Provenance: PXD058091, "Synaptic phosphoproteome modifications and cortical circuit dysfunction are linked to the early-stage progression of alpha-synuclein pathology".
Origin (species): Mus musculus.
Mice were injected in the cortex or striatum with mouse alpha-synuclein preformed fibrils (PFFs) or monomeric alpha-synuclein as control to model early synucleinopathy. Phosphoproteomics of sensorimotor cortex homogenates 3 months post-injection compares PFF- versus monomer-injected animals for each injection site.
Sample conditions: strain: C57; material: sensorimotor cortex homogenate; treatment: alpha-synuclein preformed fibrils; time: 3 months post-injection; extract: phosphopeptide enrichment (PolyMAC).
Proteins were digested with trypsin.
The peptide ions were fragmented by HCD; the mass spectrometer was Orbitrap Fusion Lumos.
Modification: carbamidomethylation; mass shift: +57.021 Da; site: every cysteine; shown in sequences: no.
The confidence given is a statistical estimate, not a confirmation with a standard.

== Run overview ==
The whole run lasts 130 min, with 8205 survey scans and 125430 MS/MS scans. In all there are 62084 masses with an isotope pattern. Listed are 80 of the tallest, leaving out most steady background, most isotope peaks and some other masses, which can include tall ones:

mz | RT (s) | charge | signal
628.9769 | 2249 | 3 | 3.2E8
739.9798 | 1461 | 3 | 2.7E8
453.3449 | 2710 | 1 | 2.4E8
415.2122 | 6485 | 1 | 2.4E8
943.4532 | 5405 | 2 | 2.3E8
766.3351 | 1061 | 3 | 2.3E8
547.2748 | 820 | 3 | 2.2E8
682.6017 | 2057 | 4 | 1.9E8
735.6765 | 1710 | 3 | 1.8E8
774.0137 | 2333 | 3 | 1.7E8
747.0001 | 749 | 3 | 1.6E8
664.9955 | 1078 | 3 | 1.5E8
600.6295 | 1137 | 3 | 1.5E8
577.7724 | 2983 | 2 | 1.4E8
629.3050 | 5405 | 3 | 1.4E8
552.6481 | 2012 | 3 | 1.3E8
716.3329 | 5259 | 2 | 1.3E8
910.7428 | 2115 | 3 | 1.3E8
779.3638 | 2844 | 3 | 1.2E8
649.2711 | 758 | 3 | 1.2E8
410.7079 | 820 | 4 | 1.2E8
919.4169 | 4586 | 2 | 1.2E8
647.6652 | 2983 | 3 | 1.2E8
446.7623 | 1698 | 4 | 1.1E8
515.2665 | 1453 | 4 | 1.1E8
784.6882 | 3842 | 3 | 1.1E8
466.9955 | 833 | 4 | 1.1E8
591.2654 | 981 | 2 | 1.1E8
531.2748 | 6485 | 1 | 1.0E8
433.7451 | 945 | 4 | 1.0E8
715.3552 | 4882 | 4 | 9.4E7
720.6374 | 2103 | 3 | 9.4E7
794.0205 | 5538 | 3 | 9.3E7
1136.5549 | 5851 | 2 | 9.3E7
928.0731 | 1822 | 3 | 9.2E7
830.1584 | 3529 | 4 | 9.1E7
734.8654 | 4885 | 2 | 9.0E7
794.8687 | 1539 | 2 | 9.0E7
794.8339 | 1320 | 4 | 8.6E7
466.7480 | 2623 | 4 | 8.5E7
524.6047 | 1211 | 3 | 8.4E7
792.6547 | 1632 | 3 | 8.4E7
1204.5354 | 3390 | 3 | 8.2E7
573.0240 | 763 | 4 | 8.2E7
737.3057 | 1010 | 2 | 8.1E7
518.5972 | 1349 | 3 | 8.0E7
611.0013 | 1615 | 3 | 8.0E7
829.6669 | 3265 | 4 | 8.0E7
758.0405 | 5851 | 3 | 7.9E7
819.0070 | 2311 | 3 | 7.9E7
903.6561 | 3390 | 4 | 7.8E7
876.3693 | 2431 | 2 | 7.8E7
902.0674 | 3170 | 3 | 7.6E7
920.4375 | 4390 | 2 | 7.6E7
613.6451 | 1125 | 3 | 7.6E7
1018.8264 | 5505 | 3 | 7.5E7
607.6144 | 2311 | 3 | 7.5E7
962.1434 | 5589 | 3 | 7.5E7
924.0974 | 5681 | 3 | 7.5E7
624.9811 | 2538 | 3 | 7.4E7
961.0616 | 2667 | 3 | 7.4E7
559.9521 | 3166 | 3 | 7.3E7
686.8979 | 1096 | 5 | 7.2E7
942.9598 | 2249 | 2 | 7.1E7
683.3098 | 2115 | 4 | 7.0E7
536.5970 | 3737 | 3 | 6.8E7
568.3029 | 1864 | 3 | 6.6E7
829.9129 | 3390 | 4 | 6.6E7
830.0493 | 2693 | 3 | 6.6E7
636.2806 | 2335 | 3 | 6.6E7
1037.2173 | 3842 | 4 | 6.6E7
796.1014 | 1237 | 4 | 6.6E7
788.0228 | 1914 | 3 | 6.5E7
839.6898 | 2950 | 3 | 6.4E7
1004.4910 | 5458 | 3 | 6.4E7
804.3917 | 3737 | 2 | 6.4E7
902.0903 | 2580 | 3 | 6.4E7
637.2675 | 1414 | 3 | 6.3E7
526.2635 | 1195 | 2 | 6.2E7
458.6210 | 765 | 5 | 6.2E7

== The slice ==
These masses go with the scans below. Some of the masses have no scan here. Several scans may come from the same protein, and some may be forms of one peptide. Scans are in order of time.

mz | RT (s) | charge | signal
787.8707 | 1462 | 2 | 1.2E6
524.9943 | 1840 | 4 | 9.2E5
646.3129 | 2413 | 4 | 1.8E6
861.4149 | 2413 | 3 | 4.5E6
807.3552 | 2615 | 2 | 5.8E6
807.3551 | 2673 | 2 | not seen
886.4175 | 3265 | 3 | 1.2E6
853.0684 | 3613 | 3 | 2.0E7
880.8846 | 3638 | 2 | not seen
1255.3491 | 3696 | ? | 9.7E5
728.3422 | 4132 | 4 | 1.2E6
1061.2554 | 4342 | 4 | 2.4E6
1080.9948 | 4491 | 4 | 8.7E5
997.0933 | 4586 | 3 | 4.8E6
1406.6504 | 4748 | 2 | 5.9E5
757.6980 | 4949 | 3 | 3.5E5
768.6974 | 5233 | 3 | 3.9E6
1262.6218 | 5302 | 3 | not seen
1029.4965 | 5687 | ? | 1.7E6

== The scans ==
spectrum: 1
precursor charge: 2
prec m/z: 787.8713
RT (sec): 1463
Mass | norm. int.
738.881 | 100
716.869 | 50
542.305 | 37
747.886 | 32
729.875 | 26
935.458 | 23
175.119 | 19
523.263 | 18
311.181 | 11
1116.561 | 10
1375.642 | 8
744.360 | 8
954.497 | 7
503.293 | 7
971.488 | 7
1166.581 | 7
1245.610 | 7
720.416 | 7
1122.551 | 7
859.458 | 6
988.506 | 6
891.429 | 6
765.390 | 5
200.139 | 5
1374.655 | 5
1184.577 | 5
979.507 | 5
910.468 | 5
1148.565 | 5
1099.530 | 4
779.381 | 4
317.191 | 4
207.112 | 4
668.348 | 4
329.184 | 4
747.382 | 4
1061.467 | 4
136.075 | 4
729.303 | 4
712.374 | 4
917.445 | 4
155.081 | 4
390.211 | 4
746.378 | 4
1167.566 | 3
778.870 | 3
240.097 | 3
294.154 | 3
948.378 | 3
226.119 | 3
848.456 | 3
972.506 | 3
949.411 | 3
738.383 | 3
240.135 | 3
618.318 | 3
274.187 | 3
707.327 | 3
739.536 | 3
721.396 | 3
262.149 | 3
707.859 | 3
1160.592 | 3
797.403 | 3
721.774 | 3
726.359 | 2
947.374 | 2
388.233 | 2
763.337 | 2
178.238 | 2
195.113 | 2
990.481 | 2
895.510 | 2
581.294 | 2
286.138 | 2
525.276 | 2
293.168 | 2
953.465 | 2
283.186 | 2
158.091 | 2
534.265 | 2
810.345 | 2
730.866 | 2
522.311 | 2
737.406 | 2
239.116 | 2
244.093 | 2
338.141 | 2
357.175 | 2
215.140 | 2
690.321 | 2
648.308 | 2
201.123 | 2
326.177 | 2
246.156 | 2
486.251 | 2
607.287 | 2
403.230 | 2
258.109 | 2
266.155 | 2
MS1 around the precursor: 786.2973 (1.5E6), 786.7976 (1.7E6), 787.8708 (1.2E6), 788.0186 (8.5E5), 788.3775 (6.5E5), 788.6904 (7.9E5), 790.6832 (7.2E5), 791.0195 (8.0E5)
Identified fragments:
- 155.081: b2
- 158.091: y1-NH3
- 175.119: y1
- 226.119: int(PGA)
- 246.156: y2
- 283.186: a3
- 293.168: b3-H2O
- 294.154: b3-NH3
- 311.181: b3
- 317.191: y3
- 388.233: y4
- 523.263: b5
- 525.276: y6-NH3
- 542.305: y6
- 712.374: y8-H3PO4
- 738.881: prec-H3PO4^2+
- 747.382: b7-H2O
- 765.390: b7
- 778.870: prec-H2O^2+
- 810.345: y8
- 935.458: b9-H3PO4
- 954.497: y10-H3PO4
- 1166.581: y12-H3PO4
Best candidate: GPRPDLETS(ph)PGAAAR [90%] or GPRPDLET(ph)SPGAAAR [5%]
Further peaks fit a co-eluting peptide: AKEEQELQDIQSR (2+), giving b2 200.139, y2 262.149, b3 329.184, y3 390.211, y4 503.293, y5 618.318, y6 746.378, y7 859.458, y8 988.506, y9 1116.561, b10 1184.577, y10 1245.610, y11 1374.655

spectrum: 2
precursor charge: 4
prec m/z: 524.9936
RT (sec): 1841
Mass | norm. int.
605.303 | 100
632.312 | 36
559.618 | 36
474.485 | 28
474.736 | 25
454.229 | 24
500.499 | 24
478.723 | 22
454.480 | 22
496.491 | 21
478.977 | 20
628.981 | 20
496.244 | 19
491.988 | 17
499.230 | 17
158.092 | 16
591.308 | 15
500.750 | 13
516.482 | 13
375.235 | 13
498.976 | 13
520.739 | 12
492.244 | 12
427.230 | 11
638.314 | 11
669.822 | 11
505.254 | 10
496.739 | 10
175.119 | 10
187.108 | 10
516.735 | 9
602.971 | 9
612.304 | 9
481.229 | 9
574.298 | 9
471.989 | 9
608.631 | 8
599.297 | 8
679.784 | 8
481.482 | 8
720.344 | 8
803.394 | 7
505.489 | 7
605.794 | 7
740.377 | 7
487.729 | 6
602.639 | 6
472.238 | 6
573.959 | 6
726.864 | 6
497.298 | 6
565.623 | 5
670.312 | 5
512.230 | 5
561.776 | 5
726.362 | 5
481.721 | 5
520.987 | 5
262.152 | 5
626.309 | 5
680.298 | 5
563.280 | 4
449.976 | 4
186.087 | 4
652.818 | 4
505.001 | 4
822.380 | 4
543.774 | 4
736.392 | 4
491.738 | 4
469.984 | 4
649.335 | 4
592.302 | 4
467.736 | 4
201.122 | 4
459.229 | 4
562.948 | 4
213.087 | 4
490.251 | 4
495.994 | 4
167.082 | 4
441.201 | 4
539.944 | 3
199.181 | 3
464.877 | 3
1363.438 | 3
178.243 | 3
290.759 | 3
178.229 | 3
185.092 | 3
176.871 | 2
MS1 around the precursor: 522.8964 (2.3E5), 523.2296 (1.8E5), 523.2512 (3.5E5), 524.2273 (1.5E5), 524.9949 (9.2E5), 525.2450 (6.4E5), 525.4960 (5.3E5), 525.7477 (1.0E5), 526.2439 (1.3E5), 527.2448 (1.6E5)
Identified fragments:
- 158.092: a2
- 175.119: y1
- 186.087: b2
- 262.152: y2
- 375.235: y3
- 478.723: y15^4+
- 478.977: y15^4+ 13C
- 500.499: prec-H3PO4^4+
- 500.750: prec-H3PO4^4+ 13C
- 520.739: prec-NH3^4+
- 520.987: prec-NH3^4+ 13C
- 561.776: y9^2+
- 591.308: y5
- 605.303: y10^2+
- 669.822: y11^2+
- 726.362: y12^2+
- 726.864: y12^2+ 13C
- 803.394: y7
Best candidate: NAHS(ph)RLESYRPDTDLSR [99%]

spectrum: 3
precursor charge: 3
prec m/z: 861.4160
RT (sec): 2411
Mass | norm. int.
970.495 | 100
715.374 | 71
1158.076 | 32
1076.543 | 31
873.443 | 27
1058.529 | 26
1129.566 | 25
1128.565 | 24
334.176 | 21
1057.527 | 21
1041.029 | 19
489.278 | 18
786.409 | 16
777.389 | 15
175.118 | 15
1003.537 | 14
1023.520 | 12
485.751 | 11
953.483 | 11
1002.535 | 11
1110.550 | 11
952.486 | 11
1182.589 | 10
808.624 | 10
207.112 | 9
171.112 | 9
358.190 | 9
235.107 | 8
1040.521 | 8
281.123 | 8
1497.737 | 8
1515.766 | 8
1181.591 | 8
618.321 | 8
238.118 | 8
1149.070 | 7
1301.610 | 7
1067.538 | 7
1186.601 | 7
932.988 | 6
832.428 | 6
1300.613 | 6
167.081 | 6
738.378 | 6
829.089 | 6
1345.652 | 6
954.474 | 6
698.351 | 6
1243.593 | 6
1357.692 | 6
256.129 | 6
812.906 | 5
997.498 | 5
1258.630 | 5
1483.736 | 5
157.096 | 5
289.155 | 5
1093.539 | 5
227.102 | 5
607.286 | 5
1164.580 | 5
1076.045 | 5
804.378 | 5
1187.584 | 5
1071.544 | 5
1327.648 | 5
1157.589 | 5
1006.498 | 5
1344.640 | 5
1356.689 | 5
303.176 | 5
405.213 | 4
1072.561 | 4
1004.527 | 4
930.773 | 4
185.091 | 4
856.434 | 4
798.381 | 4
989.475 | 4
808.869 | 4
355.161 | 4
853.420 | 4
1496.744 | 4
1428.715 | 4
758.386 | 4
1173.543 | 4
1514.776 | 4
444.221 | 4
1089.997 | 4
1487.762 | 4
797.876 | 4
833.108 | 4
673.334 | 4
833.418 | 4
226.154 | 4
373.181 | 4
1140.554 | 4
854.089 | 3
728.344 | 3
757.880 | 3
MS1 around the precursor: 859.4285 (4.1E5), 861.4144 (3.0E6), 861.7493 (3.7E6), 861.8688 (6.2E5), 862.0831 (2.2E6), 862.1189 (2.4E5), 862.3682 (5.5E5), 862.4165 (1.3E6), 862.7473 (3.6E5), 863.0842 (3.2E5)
Identified fragments:
- 157.096: int(VG)
- 167.081: int(SP-H2O)
- 171.112: b2
- 175.118: y1
- 185.091: int(SP)
- 207.112: int(YA-CO)
- 226.154: int(PK)
- 227.102: int(PE)
- 235.107: int(YA)
- 238.118: int(ASP-H2O)
- 256.129: int(ASP)
- 303.176: y3
- 334.176: b3
- 358.190: y7^2+
- 373.181: int(SER)
- 405.213: b4
- 444.221: int(ASER)
- 485.751: y10^2+
- 489.278: y5
- 618.321: y6
- 698.351: y7-NH3
- 715.374: y7
- 757.880: b15-H3PO4^2+
- 758.386: b15-H3PO4^2+ 13C
- 777.389: b7
- 786.409: y8
- 856.434: b8-H2O
- 873.443: y9
- 952.486: y10-H2O
- 953.483: y10-H2O 13C
- 970.495: y10
- 1002.535: b9
- 1057.527: y11
- 1058.529: y11 13C
- 1076.045: y22-H3PO4^2+
- 1110.550: y12-H2O
- 1128.565: y12
- 1129.566: y12 13C
- 1243.593: y13
- 1300.613: y14
- 1301.610: y14 13C
- 1356.689: b13-H3PO4
- 1357.692: b13-H3PO4 13C
Best candidate: GIYASERPKS(ph)LGDASPSAPESVGAR [99%]

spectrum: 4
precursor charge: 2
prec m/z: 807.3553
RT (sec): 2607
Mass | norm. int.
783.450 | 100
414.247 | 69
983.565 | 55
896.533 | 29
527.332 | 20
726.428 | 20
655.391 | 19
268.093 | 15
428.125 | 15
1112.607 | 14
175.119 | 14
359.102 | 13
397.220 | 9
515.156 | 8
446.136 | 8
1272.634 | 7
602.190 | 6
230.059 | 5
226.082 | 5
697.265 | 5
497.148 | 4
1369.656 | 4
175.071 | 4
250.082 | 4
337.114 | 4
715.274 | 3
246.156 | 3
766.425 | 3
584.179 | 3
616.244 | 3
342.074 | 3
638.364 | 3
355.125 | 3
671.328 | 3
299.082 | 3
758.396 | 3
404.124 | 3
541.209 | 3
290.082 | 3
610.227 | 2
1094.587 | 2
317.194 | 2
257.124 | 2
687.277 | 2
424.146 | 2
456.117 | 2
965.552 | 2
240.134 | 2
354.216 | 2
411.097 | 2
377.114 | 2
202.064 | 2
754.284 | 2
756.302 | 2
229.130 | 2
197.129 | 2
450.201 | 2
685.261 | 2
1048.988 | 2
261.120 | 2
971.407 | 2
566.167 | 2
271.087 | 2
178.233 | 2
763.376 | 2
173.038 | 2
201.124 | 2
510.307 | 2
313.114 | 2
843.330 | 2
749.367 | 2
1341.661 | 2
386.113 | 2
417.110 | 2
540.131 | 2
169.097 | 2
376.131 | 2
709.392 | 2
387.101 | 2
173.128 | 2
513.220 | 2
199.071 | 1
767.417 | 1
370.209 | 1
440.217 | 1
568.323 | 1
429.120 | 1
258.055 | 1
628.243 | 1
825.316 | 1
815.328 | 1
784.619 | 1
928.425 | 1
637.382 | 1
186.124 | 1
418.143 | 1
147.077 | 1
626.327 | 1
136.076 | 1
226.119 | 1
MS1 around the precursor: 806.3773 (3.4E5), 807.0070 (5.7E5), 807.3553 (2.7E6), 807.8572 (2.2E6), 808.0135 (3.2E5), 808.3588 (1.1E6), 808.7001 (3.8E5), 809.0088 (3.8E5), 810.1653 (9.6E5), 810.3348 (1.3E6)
Identified fragments:
- 147.077: a2
- 169.097: int(PA)
- 173.128: int(SL-CO)
- 175.071: b2
- 175.119: y1
- 201.124: int(SL)
- 229.130: y2-NH3
- 240.134: int(PAA)
- 246.156: y2
- 257.124: int(GAQ)
- 290.082: int(CE)
- 317.194: y3
- 342.074: b3
- 359.102: int(CES-H2O)
- 370.209: int(LGAQ)
- 377.114: int(CES)
- 397.220: y4-NH3
- 404.124: b4-H3PO4
- 414.247: y4
- 510.307: y5-NH3
- 527.332: y5
- 638.364: y6-NH3
- 655.391: y6
- 671.328: y13-H3PO4^2+
- 726.428: y7
- 766.425: y8-NH3
- 783.450: y8
- 896.533: y9
- 965.552: y10-H2O
- 983.565: y10
- 1112.607: y11
- 1272.634: y12
- 1341.661: y13-H3PO4
Best candidate: SSS(ph)CESLGAQLPAAR [90%] or SS(ph)SCESLGAQLPAAR [5%]

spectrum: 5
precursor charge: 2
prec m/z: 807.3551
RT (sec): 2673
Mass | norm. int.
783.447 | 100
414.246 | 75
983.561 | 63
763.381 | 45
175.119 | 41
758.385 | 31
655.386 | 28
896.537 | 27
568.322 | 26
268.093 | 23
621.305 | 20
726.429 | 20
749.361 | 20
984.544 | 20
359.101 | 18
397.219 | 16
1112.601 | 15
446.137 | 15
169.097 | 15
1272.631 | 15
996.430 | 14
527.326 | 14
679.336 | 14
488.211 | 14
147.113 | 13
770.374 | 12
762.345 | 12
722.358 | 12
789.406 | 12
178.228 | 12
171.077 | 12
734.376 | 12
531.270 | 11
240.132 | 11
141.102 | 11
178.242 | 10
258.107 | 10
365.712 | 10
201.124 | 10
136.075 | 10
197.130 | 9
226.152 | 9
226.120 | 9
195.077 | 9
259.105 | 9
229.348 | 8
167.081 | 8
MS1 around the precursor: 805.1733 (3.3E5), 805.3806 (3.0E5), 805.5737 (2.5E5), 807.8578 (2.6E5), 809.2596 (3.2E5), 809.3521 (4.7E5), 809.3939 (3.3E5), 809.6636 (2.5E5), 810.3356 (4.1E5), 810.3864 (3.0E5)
Identified fragments:
- 141.102: int(PA-CO)
- 169.097: int(PA)
- 175.119: y1
- 201.124: int(SL)
- 240.132: int(PAA)
- 397.219: y4-NH3
- 414.246: y4
- 527.326: y5
- 655.386: y6
- 726.429: y7
- 783.447: y8
- 896.537: y9
- 983.561: y10
- 1112.601: y11
- 1272.631: y12
Best candidate: S(ph)SSCESLGAQLPAAR [45%] or SS(ph)SCESLGAQLPAAR [30%] or SSS(ph)CESLGAQLPAAR [20%]

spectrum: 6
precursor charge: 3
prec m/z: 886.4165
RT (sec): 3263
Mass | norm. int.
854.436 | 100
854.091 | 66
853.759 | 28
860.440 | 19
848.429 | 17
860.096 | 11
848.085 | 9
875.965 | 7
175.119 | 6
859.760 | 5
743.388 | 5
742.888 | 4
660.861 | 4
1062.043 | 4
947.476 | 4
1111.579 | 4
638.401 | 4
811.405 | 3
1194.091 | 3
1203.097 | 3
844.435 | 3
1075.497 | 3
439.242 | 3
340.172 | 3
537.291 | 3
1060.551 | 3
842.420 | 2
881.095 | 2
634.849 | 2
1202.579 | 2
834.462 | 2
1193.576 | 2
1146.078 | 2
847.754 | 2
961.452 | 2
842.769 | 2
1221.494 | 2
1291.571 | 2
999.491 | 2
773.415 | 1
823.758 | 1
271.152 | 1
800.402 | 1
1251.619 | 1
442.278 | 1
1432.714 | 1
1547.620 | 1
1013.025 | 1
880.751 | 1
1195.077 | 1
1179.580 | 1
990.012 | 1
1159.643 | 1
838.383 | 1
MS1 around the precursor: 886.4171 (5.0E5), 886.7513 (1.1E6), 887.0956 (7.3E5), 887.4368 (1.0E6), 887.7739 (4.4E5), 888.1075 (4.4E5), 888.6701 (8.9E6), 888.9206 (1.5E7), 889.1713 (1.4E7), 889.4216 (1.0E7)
Identified fragments:
- 175.119: y1
- 442.278: y4
- 634.849: y12^2+
- 638.401: y6
- 742.888: y14^2+
- 743.388: y14^2+ 13C
- 800.402: y15^2+
- 853.759: prec-H3PO4^3+
- 854.091: prec-H3PO4^3+ 13C
- 1075.497: b10-H3PO4
- 1291.571: b12-H3PO4
Best candidate: RLLYGCAGS(ph)DSECSAVGRPVPLGR [90%]

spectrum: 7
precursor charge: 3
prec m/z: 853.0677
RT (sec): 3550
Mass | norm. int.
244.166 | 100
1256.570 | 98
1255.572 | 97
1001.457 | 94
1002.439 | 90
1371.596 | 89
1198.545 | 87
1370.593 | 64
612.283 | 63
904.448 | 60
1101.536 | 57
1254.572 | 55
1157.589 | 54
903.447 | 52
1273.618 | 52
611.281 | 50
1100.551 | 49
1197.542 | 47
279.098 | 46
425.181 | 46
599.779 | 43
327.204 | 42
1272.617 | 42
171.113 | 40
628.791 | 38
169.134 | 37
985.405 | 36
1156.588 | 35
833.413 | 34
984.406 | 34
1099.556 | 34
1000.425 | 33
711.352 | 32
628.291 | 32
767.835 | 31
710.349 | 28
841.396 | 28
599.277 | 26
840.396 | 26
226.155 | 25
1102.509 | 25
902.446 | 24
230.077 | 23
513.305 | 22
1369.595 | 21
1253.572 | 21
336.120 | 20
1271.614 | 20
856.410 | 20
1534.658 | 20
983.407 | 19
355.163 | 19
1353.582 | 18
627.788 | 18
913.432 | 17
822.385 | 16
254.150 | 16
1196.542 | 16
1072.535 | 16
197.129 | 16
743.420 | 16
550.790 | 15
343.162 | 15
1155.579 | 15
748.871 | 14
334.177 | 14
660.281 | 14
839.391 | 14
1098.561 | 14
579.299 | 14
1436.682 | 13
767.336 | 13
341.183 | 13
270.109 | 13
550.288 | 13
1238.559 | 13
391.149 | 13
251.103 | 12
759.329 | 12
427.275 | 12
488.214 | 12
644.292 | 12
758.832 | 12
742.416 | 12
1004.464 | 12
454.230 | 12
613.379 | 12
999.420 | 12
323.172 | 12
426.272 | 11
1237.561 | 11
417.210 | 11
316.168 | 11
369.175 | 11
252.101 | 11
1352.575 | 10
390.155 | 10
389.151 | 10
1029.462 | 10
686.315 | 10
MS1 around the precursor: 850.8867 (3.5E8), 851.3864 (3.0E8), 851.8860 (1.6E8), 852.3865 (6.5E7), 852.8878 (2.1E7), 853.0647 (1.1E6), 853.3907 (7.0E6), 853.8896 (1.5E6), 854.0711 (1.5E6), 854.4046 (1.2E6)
Identified fragments:
- 355.163: b4-H2O
- 417.210: y8^2+
- 454.230: b5-H2O
- 748.871: y15^2+
- 833.413: y8
- 904.448: y9
- 1072.535: y11
- 1157.589: b12-H3PO4
- 1237.561: b12-H2O
- 1238.559: b12-H2O 13C
- 1255.572: b12
- 1256.570: b12 13C
Best candidate: AAETVPDLPS(ph)PPTEAPAPASNTSTR [35%] or AAET(ph)VPDLPSPPTEAPAPASNTSTR [25%]

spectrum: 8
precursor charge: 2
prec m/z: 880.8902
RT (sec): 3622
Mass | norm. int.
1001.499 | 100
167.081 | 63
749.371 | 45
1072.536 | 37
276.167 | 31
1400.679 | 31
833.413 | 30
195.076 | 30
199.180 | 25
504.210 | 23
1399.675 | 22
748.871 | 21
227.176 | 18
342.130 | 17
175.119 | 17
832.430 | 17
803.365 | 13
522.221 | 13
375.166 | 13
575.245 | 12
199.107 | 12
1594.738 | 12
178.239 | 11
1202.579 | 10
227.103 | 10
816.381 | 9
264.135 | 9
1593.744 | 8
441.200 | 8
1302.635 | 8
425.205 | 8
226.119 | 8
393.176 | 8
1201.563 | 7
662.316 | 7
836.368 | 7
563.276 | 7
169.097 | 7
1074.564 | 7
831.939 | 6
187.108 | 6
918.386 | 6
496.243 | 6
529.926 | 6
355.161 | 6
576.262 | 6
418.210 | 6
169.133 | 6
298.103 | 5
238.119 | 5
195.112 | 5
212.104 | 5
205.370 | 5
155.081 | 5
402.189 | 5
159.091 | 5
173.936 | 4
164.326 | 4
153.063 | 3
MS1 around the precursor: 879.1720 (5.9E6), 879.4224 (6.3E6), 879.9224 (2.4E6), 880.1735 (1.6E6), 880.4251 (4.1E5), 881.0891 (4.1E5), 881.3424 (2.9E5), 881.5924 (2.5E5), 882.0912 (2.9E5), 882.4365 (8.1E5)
Identified fragments:
- 167.081: b2-H3PO4
- 169.097: int(AP)
- 175.119: y1
- 195.112: int(PP)
- 199.107: int(PT)
- 264.135: b3-H3PO4
- 276.167: y2
- 425.205: int(PPTE)
- 496.243: int(PPTEA)
- 662.316: b7-H3PO4
- 748.871: y15^2+
- 816.381: y8-NH3
- 833.413: y8
- 1001.499: y10
- 1072.536: y11
- 1302.635: y13
- 1399.675: y14
- 1400.679: y14 13C
Best candidate: PS(ph)PPTEAPAPASNTSTR [90%]

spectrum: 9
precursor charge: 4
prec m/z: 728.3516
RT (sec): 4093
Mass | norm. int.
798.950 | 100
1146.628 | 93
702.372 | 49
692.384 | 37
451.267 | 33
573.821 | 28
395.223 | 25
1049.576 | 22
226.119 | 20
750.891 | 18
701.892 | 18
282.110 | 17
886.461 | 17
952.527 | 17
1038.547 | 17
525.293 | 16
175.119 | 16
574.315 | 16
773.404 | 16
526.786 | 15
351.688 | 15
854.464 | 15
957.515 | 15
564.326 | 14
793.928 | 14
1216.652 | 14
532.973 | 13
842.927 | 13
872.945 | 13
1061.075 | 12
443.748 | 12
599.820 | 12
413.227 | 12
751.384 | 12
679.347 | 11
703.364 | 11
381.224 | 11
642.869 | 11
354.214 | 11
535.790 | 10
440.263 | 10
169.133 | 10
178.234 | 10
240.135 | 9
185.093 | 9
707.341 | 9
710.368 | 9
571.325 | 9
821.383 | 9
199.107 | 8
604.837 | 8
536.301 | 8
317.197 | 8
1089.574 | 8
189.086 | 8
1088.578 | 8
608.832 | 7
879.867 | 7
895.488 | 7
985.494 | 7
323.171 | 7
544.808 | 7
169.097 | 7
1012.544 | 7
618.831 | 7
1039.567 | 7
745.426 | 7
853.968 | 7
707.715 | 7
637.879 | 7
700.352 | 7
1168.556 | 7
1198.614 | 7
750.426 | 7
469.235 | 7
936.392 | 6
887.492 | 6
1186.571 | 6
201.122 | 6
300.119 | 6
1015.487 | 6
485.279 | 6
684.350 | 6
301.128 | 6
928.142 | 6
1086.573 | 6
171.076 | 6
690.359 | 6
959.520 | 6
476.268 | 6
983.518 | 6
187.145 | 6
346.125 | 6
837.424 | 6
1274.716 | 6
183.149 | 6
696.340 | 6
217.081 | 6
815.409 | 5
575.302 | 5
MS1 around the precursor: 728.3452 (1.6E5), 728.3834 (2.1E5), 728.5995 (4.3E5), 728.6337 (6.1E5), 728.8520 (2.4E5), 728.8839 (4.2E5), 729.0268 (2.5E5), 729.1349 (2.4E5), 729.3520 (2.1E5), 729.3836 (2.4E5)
Identified fragments:
- 189.086: a2
- 217.081: b2
- 346.125: b3
- 351.688: y6^2+
- 443.748: y8^2+
- 476.268: y4
- 684.350: y6-H2O
- 702.372: y6
- 773.404: y7
- 957.515: y9
- 1039.567: y10-NH3
Best candidate: SEEETS(ph)PLVTHQNPAGPVAIAPELESK [70%] or SEEET(ph)SPLVTHQNPAGPVAIAPELESK [10%] or SEEETSPLVT(ph)HQNPAGPVAIAPELESK [5%]

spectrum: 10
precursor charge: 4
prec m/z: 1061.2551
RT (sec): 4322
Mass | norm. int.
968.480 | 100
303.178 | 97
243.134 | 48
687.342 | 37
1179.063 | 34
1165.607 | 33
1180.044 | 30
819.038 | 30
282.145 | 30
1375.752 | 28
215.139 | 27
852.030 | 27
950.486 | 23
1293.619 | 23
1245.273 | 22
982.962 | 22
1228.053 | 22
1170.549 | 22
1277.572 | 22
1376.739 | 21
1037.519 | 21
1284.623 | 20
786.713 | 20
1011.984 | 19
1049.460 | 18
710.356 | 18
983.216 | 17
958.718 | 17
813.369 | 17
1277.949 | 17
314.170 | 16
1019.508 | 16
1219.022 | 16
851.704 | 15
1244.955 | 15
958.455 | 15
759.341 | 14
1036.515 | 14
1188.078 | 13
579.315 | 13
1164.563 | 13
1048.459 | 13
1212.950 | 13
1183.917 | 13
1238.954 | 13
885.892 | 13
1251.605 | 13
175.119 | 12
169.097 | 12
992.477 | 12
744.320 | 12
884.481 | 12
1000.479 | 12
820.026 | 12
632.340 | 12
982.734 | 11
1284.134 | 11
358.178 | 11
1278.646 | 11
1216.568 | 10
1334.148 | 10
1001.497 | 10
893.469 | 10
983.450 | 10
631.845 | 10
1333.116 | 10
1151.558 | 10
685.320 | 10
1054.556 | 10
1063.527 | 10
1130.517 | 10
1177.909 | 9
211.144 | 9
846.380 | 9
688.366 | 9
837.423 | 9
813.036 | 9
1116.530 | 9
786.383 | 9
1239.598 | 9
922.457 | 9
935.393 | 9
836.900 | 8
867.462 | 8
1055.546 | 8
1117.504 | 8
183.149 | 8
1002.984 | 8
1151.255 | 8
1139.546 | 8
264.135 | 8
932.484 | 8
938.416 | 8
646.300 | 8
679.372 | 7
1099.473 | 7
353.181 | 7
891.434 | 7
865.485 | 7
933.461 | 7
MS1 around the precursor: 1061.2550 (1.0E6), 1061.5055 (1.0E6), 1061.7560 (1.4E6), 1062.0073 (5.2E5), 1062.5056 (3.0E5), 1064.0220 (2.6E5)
Identified fragments:
- 175.119: y1
- 215.139: a2
- 243.134: b2
- 264.135: int(PPS-H2O)
- 282.145: int(PPS)
- 303.178: y2
- 314.170: b3
- 353.181: int(APPS)
- 358.178: int(PPY)
- 579.315: int(PPSPSL)
- 646.300: y11^2+
- 685.320: int(PPYPTE)
- 687.342: y6
- 710.356: y13-H3PO4^2+
- 759.341: y13^2+
- 884.481: b19-H2O^2+
- 885.892: y16-H3PO4^2+
- 968.480: y9
- 1049.460: y19-H3PO4^2+
- 1228.053: y22-H3PO4^2+
- 1333.116: y24-H3PO4^2+
Best candidate: LEAPPSPSLGSGLGSKPLPPYPTEPSS(ph)PERS(ph)PPSPATDQR isolated at M+1 [60%] or LEAPPSPSLGSGLGSKPLPPYPTEPS(ph)SPERS(ph)PPSPATDQR isolated at M+1 [15%] or LEAPPSPSLGSGLGSKPLPPYPTEPSS(ph)PERSPPS(ph)PATDQR isolated at M+1 [10%]

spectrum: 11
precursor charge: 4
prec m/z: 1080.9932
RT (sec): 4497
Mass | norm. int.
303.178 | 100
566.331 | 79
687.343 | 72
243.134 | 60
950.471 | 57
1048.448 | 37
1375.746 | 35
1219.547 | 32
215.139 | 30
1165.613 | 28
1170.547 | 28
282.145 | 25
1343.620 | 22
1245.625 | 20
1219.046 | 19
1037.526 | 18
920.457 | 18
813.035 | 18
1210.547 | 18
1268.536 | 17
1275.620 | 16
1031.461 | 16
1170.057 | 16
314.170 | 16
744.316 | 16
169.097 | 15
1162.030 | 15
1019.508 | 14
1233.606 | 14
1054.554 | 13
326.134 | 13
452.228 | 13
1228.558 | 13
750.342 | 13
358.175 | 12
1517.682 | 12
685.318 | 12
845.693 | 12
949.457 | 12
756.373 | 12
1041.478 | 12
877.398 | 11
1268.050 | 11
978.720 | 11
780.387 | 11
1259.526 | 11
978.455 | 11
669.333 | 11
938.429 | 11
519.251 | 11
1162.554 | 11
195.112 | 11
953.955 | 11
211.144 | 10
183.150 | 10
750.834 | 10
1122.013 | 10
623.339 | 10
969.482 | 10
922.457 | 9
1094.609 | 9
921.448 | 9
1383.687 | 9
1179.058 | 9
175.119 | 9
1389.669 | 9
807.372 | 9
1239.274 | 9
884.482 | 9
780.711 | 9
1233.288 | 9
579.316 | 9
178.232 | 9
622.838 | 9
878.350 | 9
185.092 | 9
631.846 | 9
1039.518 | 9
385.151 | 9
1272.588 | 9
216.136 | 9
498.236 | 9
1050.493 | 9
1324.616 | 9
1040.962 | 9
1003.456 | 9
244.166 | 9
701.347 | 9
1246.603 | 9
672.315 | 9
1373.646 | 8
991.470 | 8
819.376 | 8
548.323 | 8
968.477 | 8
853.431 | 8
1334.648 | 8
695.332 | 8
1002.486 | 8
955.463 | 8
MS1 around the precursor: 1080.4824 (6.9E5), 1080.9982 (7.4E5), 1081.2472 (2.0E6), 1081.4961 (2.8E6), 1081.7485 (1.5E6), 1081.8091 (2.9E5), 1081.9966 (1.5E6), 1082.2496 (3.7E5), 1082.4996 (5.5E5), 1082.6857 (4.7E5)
Identified fragments:
- 175.119: y1
- 215.139: a2
- 243.134: b2
- 303.178: y2
- 314.170: b3
- 358.175: int(PPY)
- 519.251: y4
- 669.333: y6-H2O
- 685.318: int(PPYPTE)
- 687.343: y6
- 750.342: y13-H3PO4^2+
- 756.373: y7-H3PO4
- 884.482: b19-H3PO4^2+
- 950.471: y9-H3PO4
- 1048.448: y9
- 1268.050: y22-H2O^2+
- 1268.536: y22-NH3^2+
- 1275.620: b25^2+
- 1343.620: b14
Best candidate: LEAPPS(ph)PSLGSGLGSKPLPPYPTEPSSPERS(ph)PPS(ph)PATDQR [40%] or LEAPPS(ph)PSLGSGLGSKPLPPYPTEPSS(ph)PERSPPS(ph)PATDQR [20%] or LEAPPS(ph)PSLGSGLGSKPLPPYPTEPS(ph)SPERSPPS(ph)PATDQR [5%]

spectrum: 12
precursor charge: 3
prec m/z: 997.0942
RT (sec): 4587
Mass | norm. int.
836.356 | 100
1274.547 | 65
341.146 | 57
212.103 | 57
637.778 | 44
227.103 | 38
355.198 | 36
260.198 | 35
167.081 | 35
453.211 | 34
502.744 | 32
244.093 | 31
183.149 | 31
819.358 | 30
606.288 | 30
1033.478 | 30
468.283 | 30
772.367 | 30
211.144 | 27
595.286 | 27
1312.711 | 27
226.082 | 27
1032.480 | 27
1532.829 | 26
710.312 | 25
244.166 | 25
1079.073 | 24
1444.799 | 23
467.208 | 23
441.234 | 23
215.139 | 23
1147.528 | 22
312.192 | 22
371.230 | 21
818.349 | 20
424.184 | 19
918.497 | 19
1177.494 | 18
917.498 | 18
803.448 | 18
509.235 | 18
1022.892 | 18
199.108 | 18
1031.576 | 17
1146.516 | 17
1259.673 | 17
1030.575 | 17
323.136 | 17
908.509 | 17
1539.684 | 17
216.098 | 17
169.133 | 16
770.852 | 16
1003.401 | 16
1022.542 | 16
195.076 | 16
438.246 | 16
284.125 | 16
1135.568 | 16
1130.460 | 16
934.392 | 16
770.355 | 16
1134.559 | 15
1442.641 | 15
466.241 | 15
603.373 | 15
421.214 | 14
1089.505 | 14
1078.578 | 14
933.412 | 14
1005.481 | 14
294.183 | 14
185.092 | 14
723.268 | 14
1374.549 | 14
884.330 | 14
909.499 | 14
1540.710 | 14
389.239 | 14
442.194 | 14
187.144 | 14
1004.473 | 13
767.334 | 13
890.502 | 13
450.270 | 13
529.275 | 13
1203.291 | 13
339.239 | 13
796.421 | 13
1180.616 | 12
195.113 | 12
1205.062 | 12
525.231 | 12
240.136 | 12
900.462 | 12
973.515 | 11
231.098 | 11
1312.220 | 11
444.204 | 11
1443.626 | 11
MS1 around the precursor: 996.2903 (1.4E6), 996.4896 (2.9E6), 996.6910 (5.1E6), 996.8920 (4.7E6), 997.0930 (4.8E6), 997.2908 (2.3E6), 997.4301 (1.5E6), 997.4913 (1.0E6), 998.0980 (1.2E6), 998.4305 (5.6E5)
Identified fragments:
- 244.166: y2
- 637.778: y10^2+
- 770.355: y13^2+
- 770.852: y13^2+ 13C
- 1177.494: y9
- 1274.547: y10
- 1442.641: y12
- 1539.684: y13
Best candidate: EAGPEPPPDAQPS(ph)PPPAPPSCWGCWPK [60%]

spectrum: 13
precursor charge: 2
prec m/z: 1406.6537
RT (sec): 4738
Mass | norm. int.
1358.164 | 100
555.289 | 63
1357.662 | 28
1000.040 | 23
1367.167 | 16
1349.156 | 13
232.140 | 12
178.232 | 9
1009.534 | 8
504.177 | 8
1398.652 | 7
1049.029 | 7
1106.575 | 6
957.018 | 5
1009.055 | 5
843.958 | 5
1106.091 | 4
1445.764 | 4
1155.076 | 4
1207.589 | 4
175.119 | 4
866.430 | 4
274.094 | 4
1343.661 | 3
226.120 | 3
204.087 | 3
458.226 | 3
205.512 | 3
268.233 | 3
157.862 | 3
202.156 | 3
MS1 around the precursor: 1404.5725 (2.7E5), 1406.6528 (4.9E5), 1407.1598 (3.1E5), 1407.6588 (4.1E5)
Identified fragments:
- 175.119: y1
- 226.120: int(PQ)
- 232.140: y2
- 504.177: b4
- 555.289: y5
- 1000.040: y20-H3PO4^2+
- 1049.029: y20^2+
- 1106.091: y22-H3PO4^2+
- 1155.076: y22^2+
- 1357.662: prec-H3PO4^2+
Best candidate: (ac)-MENSPDSPQPLELGVAAGRVS(ph)PPEGR [55%]

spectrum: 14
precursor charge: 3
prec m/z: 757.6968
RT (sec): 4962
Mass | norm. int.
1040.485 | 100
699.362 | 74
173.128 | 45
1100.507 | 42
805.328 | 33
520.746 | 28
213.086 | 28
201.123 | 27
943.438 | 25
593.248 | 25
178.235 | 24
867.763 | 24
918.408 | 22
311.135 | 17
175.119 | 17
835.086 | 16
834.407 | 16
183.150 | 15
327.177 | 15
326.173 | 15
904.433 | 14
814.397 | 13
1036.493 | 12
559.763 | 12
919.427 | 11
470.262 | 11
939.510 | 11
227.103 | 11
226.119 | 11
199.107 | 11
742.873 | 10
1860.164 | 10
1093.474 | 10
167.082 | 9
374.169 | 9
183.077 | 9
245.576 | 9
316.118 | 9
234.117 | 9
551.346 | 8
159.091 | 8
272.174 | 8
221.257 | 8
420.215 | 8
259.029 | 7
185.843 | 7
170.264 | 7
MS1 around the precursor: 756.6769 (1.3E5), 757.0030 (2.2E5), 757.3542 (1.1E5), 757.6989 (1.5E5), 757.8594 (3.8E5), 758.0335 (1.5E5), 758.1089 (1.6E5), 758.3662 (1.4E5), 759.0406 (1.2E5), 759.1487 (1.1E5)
Identified fragments:
- 173.128: int(LS-CO)
- 175.119: y1
- 199.107: int(PE-CO)
- 201.123: int(LS)
- 213.086: int(PD)
- 227.103: int(PE)
- 272.174: y2
- 326.173: int(PDI)
- 327.177: b3-H3PO4
- 520.746: y9^2+
- 559.763: b10^2+
- 593.248: b5
- 699.362: y6
- 805.328: b7
- 814.397: y7
- 918.408: b8
- 943.438: y8
- 1040.485: y9
- 1100.507: b10-H2O
Best candidate: RTS(ph)PAPDILSLPEDPCLGPR [80%] or RT(ph)SPAPDILSLPEDPCLGPR [10%]

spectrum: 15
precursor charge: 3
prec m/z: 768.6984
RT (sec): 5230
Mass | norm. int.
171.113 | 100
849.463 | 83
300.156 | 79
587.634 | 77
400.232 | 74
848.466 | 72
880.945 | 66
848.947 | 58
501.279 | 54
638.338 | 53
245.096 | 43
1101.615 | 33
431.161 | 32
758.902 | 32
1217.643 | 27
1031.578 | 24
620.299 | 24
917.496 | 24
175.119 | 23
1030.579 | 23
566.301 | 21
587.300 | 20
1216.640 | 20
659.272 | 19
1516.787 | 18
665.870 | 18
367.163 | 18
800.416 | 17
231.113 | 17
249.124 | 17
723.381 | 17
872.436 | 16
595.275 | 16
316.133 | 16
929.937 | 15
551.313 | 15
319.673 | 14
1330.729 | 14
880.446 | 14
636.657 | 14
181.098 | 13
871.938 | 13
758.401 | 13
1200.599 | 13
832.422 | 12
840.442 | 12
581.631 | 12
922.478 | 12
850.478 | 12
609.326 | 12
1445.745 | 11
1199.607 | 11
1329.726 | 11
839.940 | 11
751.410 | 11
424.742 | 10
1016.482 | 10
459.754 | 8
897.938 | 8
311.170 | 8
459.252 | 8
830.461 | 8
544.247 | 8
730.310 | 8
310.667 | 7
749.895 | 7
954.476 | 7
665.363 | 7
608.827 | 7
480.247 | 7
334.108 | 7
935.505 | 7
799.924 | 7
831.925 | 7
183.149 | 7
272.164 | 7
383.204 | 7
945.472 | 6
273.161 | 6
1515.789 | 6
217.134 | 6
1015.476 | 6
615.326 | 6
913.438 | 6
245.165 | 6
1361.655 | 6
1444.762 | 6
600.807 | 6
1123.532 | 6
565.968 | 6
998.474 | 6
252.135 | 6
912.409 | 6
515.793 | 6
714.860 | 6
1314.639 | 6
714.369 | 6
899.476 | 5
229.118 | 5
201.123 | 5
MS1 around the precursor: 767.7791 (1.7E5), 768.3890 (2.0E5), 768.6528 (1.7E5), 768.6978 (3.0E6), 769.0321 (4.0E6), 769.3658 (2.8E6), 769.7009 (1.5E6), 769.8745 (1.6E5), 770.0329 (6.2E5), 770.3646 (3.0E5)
Identified fragments:
- 171.113: b2
- 175.119: y1
- 201.123: int(DL-CO)
- 229.118: int(DL)
- 245.096: int(PM(ox))
- 272.164: a3
- 300.156: b3
- 310.667: y5-H2O^2+
- 316.133: int(PM(ox)A)
- 319.673: y5^2+
- 334.108: int(M(ox)AD)
- 383.204: y3-NH3
- 400.232: y3
- 424.742: y7^2+
- 431.161: int(PM(ox)AD)
- 459.252: y8-H3PO4^2+
- 459.754: y8-H3PO4^2+ 13C
- 501.279: y4
- 515.793: y9-H3PO4^2+
- 544.247: int(PM(ox)ADL)
- 551.313: y10-H3PO4^2+
- 608.827: y11-H3PO4^2+
- 638.338: y5
- 659.272: int(PM(ox)ADLD)
- 665.363: y12-H3PO4^2+
- 758.401: y14-H3PO4^2+
- 830.461: y7-H2O
- 831.925: y15-H3PO4^2+
- 832.422: y15-H3PO4^2+ 13C
- 880.446: y16-H3PO4^2+
- 917.496: y8-H3PO4
- 1015.476: y8
- 1030.579: y9-H3PO4
- 1031.578: y9-H3PO4 13C
- 1101.615: y10-H3PO4
- 1199.607: y10
- 1216.640: y11-H3PO4
- 1217.643: y11-H3PO4 13C
- 1329.726: y12-H3PO4
- 1330.729: y12-H3PO4 13C
- 1444.762: y13-H3PO4
- 1515.789: y14-H3PO4
Best candidate: GIEFPM(ox)ADLDALS(ph)PIHTPQR [99%]

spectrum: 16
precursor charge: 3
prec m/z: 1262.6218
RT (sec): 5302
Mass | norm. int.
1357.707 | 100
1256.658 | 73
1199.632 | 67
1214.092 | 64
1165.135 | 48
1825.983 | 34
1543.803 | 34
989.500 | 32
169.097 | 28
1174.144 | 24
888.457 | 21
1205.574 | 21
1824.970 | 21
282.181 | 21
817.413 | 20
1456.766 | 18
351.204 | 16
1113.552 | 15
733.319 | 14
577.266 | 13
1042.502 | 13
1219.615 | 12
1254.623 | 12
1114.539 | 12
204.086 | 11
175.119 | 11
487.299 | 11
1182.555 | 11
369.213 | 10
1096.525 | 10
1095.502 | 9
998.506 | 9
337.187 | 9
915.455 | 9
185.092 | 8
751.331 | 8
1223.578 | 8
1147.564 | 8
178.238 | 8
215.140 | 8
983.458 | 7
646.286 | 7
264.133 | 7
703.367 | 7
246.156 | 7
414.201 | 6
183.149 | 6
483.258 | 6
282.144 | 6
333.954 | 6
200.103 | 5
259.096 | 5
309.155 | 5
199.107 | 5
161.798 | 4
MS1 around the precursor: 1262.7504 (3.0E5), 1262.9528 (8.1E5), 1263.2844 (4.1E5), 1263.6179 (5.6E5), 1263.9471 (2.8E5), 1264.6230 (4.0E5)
Identified fragments:
- 169.097: int(PA)
- 175.119: y1
- 185.092: b2-H2O
- 200.103: int(QA)
- 215.140: int(TL)
- 246.156: y2
- 282.181: int(PAL)
- 369.213: int(PALS)
- 414.201: b5-H2O
- 487.299: y4
- 577.266: b6-H2O
- 703.367: y6
- 751.331: b8-H3PO4
- 817.413: y7
- 888.457: y8
- 989.500: y9
- 1199.632: y11
- 1256.658: y12
- 1357.707: y13
- 1456.766: y14
- 1543.803: y15
- 1824.970: y18
- 1825.983: y18 13C
Best candidate: TTAGTYSS(ph)PPPASYSTLQAPALSVTGPITANSEQIAR [40%] or TTAGTYSSPPPAS(ph)YSTLQAPALSVTGPITANSEQIAR [5%] or TTAGTYS(ph)SPPPASYSTLQAPALSVTGPITANSEQIAR [5%] or TTAGT(ph)YSSPPPASYSTLQAPALSVTGPITANSEQIAR [5%]

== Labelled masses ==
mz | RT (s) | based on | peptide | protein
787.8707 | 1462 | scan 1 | GPRPDLETS(ph)PGAAAR (site uncertain) | Carmil2
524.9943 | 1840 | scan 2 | NAHS(ph)RLESYRPDTDLSR | Ccny
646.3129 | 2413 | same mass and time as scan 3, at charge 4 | GIYASERPKS(ph)LGDASPSAPESVGAR | Dact3
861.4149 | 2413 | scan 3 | GIYASERPKS(ph)LGDASPSAPESVGAR | Dact3
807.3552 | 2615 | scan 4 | SSS(ph)CESLGAQLPAAR (site uncertain) | Mtmr2
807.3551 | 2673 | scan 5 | S(ph)SSCESLGAQLPAAR (site uncertain) | Mtmr2
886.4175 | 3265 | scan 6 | RLLYGCAGS(ph)DSECSAVGRPVPLGR | Dact3
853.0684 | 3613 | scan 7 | AAETVPDLPS(ph)PPTEAPAPASNTSTR (only a guess) | Tom1l2, if the peptide is right
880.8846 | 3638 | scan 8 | PS(ph)PPTEAPAPASNTSTR | Tom1l2
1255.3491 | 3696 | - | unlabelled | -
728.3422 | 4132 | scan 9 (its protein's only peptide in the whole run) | SEEETS(ph)PLVTHQNPAGPVAIAPELESK (site uncertain) | Slc1a4 (rests on one peptide)
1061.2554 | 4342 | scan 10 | LEAPPSPSLGSGLGSKPLPPYPTEPSS(ph)PERS(ph)PPSPATDQR isolated at M+1 (site uncertain) | Carmil2
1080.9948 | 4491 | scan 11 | LEAPPS(ph)PSLGSGLGSKPLPPYPTEPSSPERS(ph)PPS(ph)PATDQR (only a guess) | Carmil2, if the peptide is right
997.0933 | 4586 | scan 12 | EAGPEPPPDAQPS(ph)PPPAPPSCWGCWPK (uncertain) | Hrh3, if the peptide is right
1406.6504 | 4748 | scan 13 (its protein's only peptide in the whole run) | (ac)-MENSPDSPQPLELGVAAGRVS(ph)PPEGR (uncertain) | Mindy2, if the peptide is right (rests on one peptide)
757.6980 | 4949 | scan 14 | RTS(ph)PAPDILSLPEDPCLGPR (site uncertain) | Carmil2
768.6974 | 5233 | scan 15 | GIEFPM(ox)ADLDALS(ph)PIHTPQR | Tom1l2
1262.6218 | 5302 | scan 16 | TTAGTYSS(ph)PPPASYSTLQAPALSVTGPITANSEQIAR (only a guess) | Tom1l2, if the peptide is right
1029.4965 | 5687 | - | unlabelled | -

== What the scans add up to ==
- Scans 1, 10 and 14: 3 peptides of Capping protein, Arp2/3 and myosin-I linker protein 2 (Carmil2, Q3V3V9). These scans cover residues 1000-1014, 1212-1231 and 1251-1290 of its 1296 residues. Scan 11 may belong here too.
- Scans 3 and 6: 2 peptides of Dapper homolog 3 (Dact3, Q0PHV7). These scans cover residues 156-180 and 488-511 of its 610 residues.
- Scans 8 and 15: 2 peptides of TOM1-like protein 2 (Tom1l2, Q5SRX1). These scans cover residues 148-167 and 478-494 of its 507 residues. Scans 7 and 16 may belong here too.